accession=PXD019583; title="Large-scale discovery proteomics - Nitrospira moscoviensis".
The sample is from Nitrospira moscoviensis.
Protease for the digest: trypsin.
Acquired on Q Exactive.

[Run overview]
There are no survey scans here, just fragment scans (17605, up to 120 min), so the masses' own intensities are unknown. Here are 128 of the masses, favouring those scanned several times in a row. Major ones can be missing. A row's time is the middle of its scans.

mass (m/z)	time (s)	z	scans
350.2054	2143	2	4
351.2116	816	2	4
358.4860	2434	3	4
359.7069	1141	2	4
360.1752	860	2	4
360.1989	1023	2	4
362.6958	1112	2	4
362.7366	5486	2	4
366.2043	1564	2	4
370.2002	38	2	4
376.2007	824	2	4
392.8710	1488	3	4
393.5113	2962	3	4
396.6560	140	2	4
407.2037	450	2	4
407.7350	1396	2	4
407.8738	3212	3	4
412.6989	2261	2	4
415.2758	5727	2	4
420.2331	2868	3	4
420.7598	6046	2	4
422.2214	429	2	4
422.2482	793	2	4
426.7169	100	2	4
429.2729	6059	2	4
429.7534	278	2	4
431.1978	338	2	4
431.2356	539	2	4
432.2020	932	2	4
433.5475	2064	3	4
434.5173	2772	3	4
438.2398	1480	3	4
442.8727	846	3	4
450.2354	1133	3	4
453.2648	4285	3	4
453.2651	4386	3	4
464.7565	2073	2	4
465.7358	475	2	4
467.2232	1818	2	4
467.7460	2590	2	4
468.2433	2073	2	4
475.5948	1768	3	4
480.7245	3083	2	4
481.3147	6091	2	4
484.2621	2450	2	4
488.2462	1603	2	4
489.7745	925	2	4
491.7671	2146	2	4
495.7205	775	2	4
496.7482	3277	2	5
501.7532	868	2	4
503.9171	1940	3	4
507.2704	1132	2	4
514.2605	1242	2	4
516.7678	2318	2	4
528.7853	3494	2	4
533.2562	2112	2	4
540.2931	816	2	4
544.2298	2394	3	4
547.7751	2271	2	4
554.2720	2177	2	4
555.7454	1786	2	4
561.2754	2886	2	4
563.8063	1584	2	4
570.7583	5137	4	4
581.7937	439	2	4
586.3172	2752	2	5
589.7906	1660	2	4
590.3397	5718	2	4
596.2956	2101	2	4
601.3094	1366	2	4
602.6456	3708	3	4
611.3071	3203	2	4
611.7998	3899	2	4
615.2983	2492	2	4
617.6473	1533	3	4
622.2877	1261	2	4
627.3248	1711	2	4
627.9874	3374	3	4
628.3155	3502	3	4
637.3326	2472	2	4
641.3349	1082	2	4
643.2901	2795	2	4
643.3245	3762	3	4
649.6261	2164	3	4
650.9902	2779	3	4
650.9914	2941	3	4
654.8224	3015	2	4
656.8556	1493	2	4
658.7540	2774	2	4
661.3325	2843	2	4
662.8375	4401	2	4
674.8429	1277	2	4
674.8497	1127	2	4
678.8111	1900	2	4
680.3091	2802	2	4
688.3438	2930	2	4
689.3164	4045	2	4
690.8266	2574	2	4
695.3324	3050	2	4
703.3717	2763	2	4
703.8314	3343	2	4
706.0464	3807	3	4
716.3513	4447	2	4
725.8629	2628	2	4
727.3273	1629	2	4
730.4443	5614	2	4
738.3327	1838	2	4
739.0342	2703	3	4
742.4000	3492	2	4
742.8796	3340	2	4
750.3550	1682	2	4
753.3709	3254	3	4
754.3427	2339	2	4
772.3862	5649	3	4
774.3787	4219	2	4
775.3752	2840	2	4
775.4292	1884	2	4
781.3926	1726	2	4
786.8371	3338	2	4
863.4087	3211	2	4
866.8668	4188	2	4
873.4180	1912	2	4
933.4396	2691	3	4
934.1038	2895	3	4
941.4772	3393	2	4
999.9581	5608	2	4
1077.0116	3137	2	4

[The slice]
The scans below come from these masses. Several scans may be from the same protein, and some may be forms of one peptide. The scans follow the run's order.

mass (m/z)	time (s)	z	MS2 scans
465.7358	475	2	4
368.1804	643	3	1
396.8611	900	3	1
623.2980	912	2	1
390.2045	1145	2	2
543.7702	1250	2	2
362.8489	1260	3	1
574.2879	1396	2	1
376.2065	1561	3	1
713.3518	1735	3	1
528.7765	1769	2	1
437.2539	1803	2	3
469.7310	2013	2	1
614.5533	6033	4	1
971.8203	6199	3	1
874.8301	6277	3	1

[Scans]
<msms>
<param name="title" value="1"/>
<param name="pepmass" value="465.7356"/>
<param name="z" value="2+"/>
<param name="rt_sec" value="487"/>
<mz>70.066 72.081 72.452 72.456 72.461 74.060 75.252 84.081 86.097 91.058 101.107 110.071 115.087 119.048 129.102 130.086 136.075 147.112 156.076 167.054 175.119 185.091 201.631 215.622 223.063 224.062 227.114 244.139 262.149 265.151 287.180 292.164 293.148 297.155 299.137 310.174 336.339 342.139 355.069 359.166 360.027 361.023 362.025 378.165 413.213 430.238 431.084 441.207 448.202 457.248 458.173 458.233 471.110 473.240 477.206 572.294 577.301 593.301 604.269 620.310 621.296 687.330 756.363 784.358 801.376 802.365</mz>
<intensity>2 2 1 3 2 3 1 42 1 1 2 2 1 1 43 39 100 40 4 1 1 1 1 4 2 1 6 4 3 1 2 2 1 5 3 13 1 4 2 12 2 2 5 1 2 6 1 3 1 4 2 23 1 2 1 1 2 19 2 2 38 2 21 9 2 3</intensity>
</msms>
Rank 1: SRDVYYK (high, 99%)
Matched peaks:
72.08 → imm V
84.08 → imm K-NH3
101.11 → imm K
129.10 → y1-H2O
130.09 → y1-NH3
136.08 → imm Y
147.11 → y1
227.11 → b2-NH3
244.14 → b2
292.16 → y2-H2O
293.15 → y2-NH3
310.17 → y2
342.14 → b3-NH3
359.17 → b3
378.17 → int(DVY)
413.21 → y6-H2O++
430.24 → a4
441.21 → b4-NH3
458.23 → b4
473.24 → y3
593.30 → a5
604.27 → b5-NH3
621.30 → b5
687.33 → y5
756.36 → a6
784.36 → b6

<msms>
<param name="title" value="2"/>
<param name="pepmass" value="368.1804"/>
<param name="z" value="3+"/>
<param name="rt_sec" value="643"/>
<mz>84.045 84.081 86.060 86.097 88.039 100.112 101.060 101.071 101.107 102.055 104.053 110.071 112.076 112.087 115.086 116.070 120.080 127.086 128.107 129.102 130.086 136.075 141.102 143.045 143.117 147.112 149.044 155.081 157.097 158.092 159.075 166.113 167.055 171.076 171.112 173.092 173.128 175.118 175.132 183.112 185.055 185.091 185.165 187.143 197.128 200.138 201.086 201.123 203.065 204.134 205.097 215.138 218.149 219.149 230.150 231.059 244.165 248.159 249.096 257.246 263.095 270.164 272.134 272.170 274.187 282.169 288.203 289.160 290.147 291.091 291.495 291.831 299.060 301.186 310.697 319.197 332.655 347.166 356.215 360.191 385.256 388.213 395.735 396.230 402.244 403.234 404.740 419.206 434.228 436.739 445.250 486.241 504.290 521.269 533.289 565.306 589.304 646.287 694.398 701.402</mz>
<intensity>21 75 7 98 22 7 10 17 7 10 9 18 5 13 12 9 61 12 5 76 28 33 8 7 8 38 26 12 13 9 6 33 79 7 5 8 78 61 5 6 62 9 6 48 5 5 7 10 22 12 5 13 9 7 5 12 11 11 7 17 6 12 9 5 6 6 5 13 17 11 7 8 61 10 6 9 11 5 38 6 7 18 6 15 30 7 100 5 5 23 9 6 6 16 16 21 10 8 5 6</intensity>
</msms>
Rank 1: DDPSM(ox)RPIR (high, 98%)
Matched peaks:
86.10 → imm L/I
88.04 → a1
104.05 → imm M
112.09 → imm R-NH3
158.09 → y1-NH3
175.12 → y1
203.07 → a2
231.06 → b2
288.20 → y2
291.50 → y7+++
356.22 → y6-CH4SO++
385.26 → y3
388.21 → y6++
404.74 → y7-CH4SO++
436.74 → y7++

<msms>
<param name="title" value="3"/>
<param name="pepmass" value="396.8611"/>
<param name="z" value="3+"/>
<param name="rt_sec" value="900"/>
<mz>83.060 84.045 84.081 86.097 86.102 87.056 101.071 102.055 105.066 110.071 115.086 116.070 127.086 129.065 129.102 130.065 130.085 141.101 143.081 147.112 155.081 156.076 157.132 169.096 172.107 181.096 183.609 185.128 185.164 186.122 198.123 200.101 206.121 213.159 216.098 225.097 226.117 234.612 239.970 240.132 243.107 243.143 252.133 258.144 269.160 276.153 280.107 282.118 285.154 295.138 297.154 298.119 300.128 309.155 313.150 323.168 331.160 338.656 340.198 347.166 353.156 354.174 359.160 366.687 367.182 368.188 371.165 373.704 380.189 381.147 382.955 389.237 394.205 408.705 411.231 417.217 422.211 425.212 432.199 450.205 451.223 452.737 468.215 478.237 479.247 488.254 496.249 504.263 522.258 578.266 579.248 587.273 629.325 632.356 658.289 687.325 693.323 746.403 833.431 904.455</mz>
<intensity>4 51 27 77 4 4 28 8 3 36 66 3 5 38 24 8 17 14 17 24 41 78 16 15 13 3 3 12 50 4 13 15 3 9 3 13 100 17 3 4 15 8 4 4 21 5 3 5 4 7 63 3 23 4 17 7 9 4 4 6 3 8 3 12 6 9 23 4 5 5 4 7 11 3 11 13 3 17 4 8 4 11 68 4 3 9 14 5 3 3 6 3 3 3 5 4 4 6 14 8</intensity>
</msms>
Rank 1: AGAPGAAPQPAGSH (high, 99%)
Matched peaks:
84.05 → imm Q-NH3
101.07 → a2
110.07 → imm H
129.07 → b2
156.08 → y1
172.11 → a3
200.10 → b3
216.10 → int(AGS)
225.10 → y2-H2O
226.12 → int(GAP)
234.61 → y5++
240.13 → int(AAP)
243.11 → y2
269.16 → a4
282.12 → y3-H2O
297.15 → b4
300.13 → y3
313.15 → int(PAGS)
323.17 → int(PQP)
338.66 → y7-NH3++
347.17 → y7++
353.16 → y4-H2O
354.17 → b5
368.19 → int(AAPQ)
371.17 → y4
394.21 → int(APQP)
425.21 → b6
450.21 → y5-H2O
451.22 → int(PQPAG)
468.22 → y5
478.24 → b7-H2O
496.25 → b7
578.27 → y6-H2O
579.25 → y6-NH3
693.32 → y7

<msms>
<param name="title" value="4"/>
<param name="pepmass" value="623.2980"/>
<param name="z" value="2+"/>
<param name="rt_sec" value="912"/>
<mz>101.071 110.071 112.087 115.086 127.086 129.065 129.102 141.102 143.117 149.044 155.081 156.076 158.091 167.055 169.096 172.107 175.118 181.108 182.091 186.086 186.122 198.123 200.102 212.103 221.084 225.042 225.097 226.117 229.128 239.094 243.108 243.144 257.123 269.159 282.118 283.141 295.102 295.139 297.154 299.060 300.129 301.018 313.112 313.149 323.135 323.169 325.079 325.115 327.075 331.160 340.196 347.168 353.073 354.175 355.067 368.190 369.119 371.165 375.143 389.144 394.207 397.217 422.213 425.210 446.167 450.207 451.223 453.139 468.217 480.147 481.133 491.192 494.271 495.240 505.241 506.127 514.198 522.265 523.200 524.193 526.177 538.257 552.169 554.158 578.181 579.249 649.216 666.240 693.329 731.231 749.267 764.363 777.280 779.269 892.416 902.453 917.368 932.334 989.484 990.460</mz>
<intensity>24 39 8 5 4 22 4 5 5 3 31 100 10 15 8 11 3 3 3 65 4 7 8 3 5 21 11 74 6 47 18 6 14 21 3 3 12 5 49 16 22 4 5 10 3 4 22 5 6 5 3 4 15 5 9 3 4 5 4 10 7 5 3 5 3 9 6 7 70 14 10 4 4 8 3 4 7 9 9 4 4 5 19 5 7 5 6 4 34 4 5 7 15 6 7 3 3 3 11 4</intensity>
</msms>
Compared with scan 3, this peptide measures about 57.02 Da heavier. Recurring here: that scan's y1, y2, y3, y4, y5, y7 and y7++. Shifted by that mass: that scan's b2 to 186.09, b3 to 257.12, b4 to 354.18.
Rank 1: (cam)-AGAPGAAPQPAGSH (fairly high, 90%)
Matched peaks:
101.07 → a1
110.07 → imm H
127.09 → int(PG-CO)
129.07 → b1
141.10 → int(AP-CO)
155.08 → int(PG)
156.08 → y1
158.09 → a2
169.10 → int(AP)
186.09 → b2
198.12 → int(PQ-CO)
200.10 → int(GAA)
225.10 → y2-H2O
226.12 → int(PQ)
229.13 → a3
243.11 → y2
257.12 → b3
282.12 → y3-H2O
283.14 → int(GAPG)
297.15 → int(APQ)
300.13 → y3
313.15 → int(PAGS)
323.17 → int(PQP)
347.17 → y7++
354.18 → b4
368.19 → int(AAPQ)
371.17 → y4
394.21 → int(APQP)
450.21 → y5-H2O
468.22 → y5
495.24 → y11++
522.27 → int(PGAAPQ)
538.26 → int(PQPAGS)
579.25 → y6-NH3
693.33 → y7
764.36 → y8
892.42 → y10

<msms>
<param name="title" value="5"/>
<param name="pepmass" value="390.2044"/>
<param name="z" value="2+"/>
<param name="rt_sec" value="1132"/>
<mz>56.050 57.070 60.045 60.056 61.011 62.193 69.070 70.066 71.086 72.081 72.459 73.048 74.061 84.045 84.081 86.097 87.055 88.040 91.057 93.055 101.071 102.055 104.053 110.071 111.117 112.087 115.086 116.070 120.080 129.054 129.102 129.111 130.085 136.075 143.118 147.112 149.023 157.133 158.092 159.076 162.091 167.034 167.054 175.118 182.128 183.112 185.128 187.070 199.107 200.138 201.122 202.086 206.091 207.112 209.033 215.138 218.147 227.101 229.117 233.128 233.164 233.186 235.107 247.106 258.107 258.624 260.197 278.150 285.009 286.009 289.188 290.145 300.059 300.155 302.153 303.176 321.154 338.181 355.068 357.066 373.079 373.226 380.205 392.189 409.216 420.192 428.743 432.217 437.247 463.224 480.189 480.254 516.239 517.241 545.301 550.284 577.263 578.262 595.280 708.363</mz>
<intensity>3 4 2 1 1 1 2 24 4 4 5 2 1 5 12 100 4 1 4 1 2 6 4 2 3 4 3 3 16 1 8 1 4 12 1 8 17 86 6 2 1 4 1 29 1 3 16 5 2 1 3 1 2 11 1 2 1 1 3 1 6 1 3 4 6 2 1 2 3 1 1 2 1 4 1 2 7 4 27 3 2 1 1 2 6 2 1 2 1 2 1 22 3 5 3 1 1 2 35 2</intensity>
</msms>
Rank 1: ALDAAYR (high, 99%)
Matched peaks:
86.10 → imm L/I
88.04 → imm D
112.09 → imm R-NH3
136.08 → imm Y
157.13 → a2
158.09 → y1-NH3
159.08 → int(DA-CO)
175.12 → y1
185.13 → b2
187.07 → int(DA)
201.12 → int(LD-CO)
207.11 → int(AY-CO)
229.12 → int(LD)
235.11 → int(AY)
258.11 → int(DAA)
300.16 → b3
321.15 → y2-NH3
338.18 → y2
392.19 → y3-NH3
409.22 → y3
463.22 → y4-NH3
480.25 → y4
595.28 → y5
708.36 → y6

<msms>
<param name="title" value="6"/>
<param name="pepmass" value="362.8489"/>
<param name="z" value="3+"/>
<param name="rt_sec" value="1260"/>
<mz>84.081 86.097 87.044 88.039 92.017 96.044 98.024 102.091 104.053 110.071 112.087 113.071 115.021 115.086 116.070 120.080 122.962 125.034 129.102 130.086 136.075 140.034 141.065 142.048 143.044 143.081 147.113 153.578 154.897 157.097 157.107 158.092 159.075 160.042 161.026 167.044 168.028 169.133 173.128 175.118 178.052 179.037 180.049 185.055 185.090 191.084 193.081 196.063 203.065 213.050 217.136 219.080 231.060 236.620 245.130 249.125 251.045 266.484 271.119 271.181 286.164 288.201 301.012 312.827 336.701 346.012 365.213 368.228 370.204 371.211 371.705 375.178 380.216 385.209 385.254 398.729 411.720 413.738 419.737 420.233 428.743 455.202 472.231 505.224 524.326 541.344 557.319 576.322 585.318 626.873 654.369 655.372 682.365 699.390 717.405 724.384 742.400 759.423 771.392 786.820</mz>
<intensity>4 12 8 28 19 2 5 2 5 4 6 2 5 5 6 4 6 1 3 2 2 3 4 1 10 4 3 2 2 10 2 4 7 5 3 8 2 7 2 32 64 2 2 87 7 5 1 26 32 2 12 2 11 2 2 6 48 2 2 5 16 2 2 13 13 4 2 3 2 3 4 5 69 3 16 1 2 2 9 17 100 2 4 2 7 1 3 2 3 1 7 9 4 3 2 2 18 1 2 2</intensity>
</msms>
Compared with scan 2, the neutral mass is about 15.99 Da lighter. Recurring here: scan 2's b2, y1, y2 and y3. Moved by the same mass, divided by the ion's charge: scan 2's y6++ to 380.22, y7++ to 428.74, y7+++ to 286.16.
Rank 1: DDPSMRPIR (high, 99%)
Matched peaks:
86.10 → imm L/I
88.04 → a1
104.05 → imm M
112.09 → imm R-NH3
157.10 → int(PS-CO)
157.11 → y1-H2O
158.09 → y1-NH3
175.12 → y1
185.09 → int(PS)
191.08 → int(SM-CO)
203.07 → a2
213.05 → b2-H2O
219.08 → int(SM)
231.06 → b2
271.18 → y4++
286.16 → y7+++
288.20 → y2
336.70 → y5++
368.23 → y3-NH3
371.21 → y6-H2O++
371.71 → y6-NH3++
375.18 → int(SMR)
380.22 → y6++
385.25 → y3
419.74 → y7-H2O++
420.23 → y7-NH3++
428.74 → y7++
472.23 → int(PSMR)
524.33 → y4-NH3
655.37 → y5-NH3
682.37 → int(PSMRPI)
742.40 → y6-NH3
759.42 → y6

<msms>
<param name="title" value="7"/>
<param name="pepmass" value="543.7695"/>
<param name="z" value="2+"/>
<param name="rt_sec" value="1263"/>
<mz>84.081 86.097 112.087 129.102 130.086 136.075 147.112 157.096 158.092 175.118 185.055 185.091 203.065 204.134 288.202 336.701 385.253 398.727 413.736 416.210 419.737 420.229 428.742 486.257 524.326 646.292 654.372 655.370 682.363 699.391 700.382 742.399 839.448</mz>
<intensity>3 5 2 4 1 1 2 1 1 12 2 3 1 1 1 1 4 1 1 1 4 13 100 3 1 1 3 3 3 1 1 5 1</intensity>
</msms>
Same neutral mass as scan 6, in a different charge state and at about the same time. Recurring here: that scan's y1, y2, y3, y5++ and y7++.
Rank 1: DDPSMRPIR (high, 99%)
Matched peaks:
86.10 → imm L/I
112.09 → imm R-NH3
157.10 → int(PS-CO)
158.09 → y1-NH3
175.12 → y1
185.09 → int(PS)
203.07 → a2
288.20 → y2
336.70 → y5++
385.25 → y3
419.74 → y7-H2O++
420.23 → y7-NH3++
428.74 → y7++
486.26 → y8++
524.33 → y4-NH3
655.37 → y5-NH3
682.36 → int(PSMRPI)
742.40 → y6-NH3
839.45 → y7-NH3

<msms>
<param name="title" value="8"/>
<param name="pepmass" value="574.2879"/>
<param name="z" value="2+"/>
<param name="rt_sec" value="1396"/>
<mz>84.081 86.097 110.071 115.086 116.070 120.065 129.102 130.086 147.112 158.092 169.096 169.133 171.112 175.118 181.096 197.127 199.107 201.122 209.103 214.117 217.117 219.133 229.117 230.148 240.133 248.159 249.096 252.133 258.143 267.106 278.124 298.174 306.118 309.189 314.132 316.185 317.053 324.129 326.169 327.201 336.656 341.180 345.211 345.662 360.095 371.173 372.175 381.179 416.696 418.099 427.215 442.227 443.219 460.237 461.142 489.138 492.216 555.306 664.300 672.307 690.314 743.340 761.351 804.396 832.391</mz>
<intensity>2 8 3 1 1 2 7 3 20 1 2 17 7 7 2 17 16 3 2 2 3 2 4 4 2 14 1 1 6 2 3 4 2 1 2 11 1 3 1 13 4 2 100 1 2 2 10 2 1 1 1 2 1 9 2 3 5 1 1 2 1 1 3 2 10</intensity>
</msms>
Rank 1: HADPAPTAAPVT (high, 99%)
Matched peaks:
110.07 → imm H
120.07 → y1
201.12 → y2-H2O
209.10 → b2
219.13 → y2
240.13 → int(AAP)
298.17 → y3-H2O
306.12 → b3-H2O
316.19 → y3
324.13 → b3
336.66 → b7-H2O++
341.18 → int(APTA)
345.66 → b7++
372.18 → b8-H2O++
381.18 → b8++
416.70 → b9++
492.22 → b5
672.31 → b7-H2O
690.31 → b7
743.34 → b8-H2O
761.35 → b8
804.40 → a9
832.39 → b9

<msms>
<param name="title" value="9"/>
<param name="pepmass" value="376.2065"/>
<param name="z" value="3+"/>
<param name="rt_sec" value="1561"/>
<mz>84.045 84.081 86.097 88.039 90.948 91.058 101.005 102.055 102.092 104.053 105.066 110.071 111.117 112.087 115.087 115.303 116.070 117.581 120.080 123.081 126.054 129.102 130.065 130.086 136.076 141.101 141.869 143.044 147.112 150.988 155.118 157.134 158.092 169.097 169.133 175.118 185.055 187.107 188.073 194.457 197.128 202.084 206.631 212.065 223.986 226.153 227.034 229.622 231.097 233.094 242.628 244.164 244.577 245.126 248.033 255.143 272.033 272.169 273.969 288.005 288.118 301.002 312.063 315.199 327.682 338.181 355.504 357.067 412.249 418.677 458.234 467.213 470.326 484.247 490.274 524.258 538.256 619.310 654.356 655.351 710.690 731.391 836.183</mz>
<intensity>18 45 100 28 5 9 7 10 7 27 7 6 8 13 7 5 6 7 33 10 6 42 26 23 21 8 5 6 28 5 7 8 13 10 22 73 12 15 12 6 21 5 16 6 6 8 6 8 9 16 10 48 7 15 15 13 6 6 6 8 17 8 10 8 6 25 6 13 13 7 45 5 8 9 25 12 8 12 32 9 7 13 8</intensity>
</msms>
Rank 1: TEGIVSGAPAPK (high, 99%)
Matched peaks:
84.05 → imm E-H2O
84.08 → imm K-NH3
86.10 → imm L/I
102.06 → imm E
129.10 → y1-H2O
130.09 → y1-NH3
147.11 → y1
206.63 → y4++
226.15 → y2-H2O
231.10 → b2
244.16 → y2
288.12 → b3
315.20 → y3
412.25 → y4

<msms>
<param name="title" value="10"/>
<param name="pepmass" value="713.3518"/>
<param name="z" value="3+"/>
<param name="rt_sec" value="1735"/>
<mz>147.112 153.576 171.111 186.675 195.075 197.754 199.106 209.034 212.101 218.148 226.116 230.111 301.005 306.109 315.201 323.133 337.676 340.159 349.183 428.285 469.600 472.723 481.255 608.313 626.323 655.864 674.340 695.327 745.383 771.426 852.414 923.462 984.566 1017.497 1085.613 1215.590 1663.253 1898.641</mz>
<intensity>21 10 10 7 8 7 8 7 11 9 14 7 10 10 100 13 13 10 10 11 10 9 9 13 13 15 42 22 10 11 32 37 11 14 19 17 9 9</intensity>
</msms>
Rank 1: RPTSPSPEAPTGNTAPVESSR (fairly high, 90%)
Matched peaks:
337.68 → y6++
349.18 → y3
608.31 → y12++
626.32 → b6
674.34 → y6
745.38 → y7
852.41 → b8
923.46 → b9
1017.50 → y10
1215.59 → y12
Another precursor seems to contribute: NPQTGEEIKIPAK (2+), giving y1 147.11, b2 212.10, y2 218.15, y3 315.20, b3 340.16, y4 428.29, y9 984.57, y10 1085.61

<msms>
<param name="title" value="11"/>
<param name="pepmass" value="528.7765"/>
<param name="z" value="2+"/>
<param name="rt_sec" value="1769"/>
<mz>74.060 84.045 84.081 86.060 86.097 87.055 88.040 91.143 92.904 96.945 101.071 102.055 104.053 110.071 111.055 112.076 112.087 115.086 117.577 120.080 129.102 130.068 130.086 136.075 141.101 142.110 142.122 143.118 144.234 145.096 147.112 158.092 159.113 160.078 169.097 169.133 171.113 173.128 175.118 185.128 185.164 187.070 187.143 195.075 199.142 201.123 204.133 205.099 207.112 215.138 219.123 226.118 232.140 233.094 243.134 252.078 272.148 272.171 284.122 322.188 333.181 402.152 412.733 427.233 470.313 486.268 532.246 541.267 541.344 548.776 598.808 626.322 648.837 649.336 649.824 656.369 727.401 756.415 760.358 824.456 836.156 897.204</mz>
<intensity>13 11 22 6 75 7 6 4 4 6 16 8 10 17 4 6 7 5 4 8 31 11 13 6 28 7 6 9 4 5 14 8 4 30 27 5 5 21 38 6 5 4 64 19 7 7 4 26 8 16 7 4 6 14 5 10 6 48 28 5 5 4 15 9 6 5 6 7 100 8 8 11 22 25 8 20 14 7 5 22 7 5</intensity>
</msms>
Rank 1: MTPADPAVVR (high, 99%)
Matched peaks:
74.06 → imm T
88.04 → imm D
104.05 → imm M
112.09 → imm R-NH3
158.09 → y1-NH3
175.12 → y1
205.10 → a2
233.09 → b2
284.12 → int(PAD)
412.73 → y8++
541.34 → y5
656.37 → y6
727.40 → y7
824.46 → y8

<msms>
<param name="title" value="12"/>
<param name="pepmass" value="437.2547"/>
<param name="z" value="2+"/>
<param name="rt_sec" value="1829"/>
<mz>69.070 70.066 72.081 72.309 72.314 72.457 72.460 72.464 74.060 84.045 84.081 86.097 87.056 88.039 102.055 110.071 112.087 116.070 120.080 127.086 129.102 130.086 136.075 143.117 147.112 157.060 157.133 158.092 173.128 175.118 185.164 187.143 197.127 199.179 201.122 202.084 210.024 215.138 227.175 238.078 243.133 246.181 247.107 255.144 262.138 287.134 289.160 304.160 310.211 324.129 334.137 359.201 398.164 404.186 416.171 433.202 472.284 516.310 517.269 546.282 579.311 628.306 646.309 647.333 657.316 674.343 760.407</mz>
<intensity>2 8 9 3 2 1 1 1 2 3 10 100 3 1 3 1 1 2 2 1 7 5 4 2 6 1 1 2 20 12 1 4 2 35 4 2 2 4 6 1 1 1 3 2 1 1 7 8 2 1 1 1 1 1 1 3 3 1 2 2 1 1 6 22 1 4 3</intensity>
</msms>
Rank 1: IITLEER (high, 99%)
Matched peaks:
74.06 → imm T
84.05 → imm E-H2O
86.10 → imm L/I
102.06 → imm E
112.09 → imm R-NH3
158.09 → y1-NH3
175.12 → y1
187.14 → int(IT-CO)
197.13 → int(IT-H2O)
199.18 → a2
215.14 → int(IT)
227.18 → b2
243.13 → int(LE)
287.13 → y2-NH3
304.16 → y2
310.21 → b3-H2O
416.17 → y3-NH3
433.20 → y3
546.28 → y4
647.33 → y5

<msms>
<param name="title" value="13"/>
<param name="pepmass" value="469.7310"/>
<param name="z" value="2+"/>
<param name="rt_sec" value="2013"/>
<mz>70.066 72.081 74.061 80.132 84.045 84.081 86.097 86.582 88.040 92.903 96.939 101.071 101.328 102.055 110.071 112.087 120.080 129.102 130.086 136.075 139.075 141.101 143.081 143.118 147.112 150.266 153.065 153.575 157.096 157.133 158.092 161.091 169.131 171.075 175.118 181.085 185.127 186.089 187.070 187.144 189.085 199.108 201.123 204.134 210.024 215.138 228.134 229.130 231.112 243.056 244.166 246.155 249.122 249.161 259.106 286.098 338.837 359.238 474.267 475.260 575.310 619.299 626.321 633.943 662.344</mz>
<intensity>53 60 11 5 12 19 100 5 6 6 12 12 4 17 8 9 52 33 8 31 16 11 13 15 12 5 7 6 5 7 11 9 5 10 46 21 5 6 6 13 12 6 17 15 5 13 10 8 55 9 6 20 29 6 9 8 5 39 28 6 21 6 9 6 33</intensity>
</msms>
Rank 1: EFSTDLAR (high, 99%)
Matched peaks:
74.06 → imm T
84.05 → imm E-H2O
86.10 → imm L/I
88.04 → imm D
102.06 → a1
112.09 → imm R-NH3
120.08 → imm F
158.09 → y1-NH3
175.12 → y1
229.13 → y2-NH3
246.16 → y2
249.12 → a2
259.11 → b2-H2O
359.24 → y3
474.27 → y4
575.31 → y5
662.34 → y6

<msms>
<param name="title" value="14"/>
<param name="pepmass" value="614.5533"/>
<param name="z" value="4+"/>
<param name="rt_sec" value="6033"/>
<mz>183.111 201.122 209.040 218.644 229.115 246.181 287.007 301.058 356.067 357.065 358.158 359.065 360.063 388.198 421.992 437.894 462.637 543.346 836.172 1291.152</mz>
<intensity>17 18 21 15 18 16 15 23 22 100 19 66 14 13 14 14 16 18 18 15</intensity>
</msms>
Rank 1: unknown

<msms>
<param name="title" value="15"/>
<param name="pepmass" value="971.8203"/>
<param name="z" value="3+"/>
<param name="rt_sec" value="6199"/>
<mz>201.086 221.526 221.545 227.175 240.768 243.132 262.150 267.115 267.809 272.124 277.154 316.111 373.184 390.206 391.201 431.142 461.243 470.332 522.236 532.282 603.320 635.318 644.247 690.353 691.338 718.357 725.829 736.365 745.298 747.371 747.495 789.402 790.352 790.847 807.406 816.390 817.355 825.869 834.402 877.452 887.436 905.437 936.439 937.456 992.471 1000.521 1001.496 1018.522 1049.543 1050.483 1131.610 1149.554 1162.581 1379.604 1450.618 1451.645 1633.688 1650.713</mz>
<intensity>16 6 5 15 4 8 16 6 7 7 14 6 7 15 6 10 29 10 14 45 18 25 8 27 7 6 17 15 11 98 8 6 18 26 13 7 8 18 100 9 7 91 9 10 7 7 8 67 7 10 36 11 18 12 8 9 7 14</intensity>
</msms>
Rank 1: not identified

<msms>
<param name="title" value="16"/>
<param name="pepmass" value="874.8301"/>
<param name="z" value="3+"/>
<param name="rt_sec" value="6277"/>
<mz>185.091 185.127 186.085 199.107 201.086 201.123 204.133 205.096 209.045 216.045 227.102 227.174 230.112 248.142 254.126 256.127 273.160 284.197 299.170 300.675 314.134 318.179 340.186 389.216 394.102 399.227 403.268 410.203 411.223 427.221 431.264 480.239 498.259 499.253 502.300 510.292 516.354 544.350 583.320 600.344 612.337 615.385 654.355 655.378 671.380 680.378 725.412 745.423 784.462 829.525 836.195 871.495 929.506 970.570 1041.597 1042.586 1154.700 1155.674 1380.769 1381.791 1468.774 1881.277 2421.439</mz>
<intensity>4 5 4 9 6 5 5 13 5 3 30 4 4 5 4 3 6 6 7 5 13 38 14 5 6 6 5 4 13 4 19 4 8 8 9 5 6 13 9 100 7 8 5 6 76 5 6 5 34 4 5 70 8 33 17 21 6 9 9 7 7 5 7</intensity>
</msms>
Rank 1: GFLLLAEQGILSPELAVSLAPSAGLR (high, 99%)
Matched peaks:
185.09 → int(SP)
185.13 → int(LA)
186.09 → int(QG)
199.11 → int(PE-CO)
201.09 → int(AE)
201.12 → int(LS)
205.10 → b2
227.10 → int(PE)
227.17 → int(LL)
256.13 → int(APS)
284.20 → int(GIL)
299.17 → int(QGI)
300.68 → y6++
314.13 → int(SPE)
318.18 → b3
340.19 → int(PEL)
403.27 → a4
411.22 → int(PELA)
431.26 → b4
510.29 → int(PELAV)
516.35 → a5
544.35 → b5
583.32 → y6-NH3
600.34 → y6
615.39 → b6
654.36 → y7-NH3
671.38 → y7
725.41 → y15-H2O++
784.46 → y8
871.50 → y9
929.51 → b9
970.57 → y10
1041.60 → y11
1042.59 → b10
1154.70 → y12
1155.67 → b11
1380.77 → y14

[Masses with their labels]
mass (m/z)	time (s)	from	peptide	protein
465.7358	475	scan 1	SRDVYYK	Cytochrome ubiquinol oxidase subunit I (A0A0K2GGF2)
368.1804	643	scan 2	DDPSM(ox)RPIR	Lipoprotein LPP20-like domain-containing protein (A0A0K2GFE9)
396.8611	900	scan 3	AGAPGAAPQPAGSH	Cytochrome ubiquinol oxidase subunit I (A0A0K2GGF2)
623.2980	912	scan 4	(cam)-AGAPGAAPQPAGSH	Cytochrome ubiquinol oxidase subunit I (A0A0K2GGF2)
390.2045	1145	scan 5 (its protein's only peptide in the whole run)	ALDAAYR	Uncharacterized protein (A0A0K2GFF5) (rests on one peptide)
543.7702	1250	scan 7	DDPSMRPIR	Lipoprotein LPP20-like domain-containing protein (A0A0K2GFE9)
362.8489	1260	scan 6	DDPSMRPIR	Lipoprotein LPP20-like domain-containing protein (A0A0K2GFE9)
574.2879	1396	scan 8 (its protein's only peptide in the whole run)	HADPAPTAAPVT	Lipoprotein (A0A0K2GAC5) (rests on one peptide)
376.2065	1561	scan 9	TEGIVSGAPAPK	Cytochrome ubiquinol oxidase subunit I (A0A0K2GGF2)
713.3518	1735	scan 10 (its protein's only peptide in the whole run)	RPTSPSPEAPTGNTAPVESSR	Lipoprotein (A0A0K2GEQ2) (rests on one peptide)
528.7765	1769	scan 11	MTPADPAVVR	DUF86 domain-containing protein (A0A0K2GEW4)
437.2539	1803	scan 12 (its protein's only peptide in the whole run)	IITLEER	Uncharacterized protein (A0A0K2GBK6) (rests on one peptide)
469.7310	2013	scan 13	EFSTDLAR	Lipoprotein LPP20-like domain-containing protein (A0A0K2GFE9)
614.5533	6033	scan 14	unlabelled	-
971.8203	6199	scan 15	unlabelled	-
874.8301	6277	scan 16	GFLLLAEQGILSPELAVSLAPSAGLR	DUF86 domain-containing protein (A0A0K2GEW4)

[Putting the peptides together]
- Scans 1, 3, 4 and 9: 3 peptides of Cytochrome ubiquinol oxidase subunit I (NITMOv2_3643, A0A0K2GGF2). These scans cover residues 51-69 and 621-634 of its 634 residues.
- Scans 2, 6, 7 and 13: 2 peptides of Lipoprotein LPP20-like domain-containing protein (NITMOv2_3175, A0A0K2GFE9). These scans cover residues 336-343 and 368-376 of its 376 residues.
- Scans 11 and 16: 2 peptides of DUF86 domain-containing protein (NITMOv2_2742, A0A0K2GEW4). These scans cover residues 1-10 and 77-102 of its 146 residues.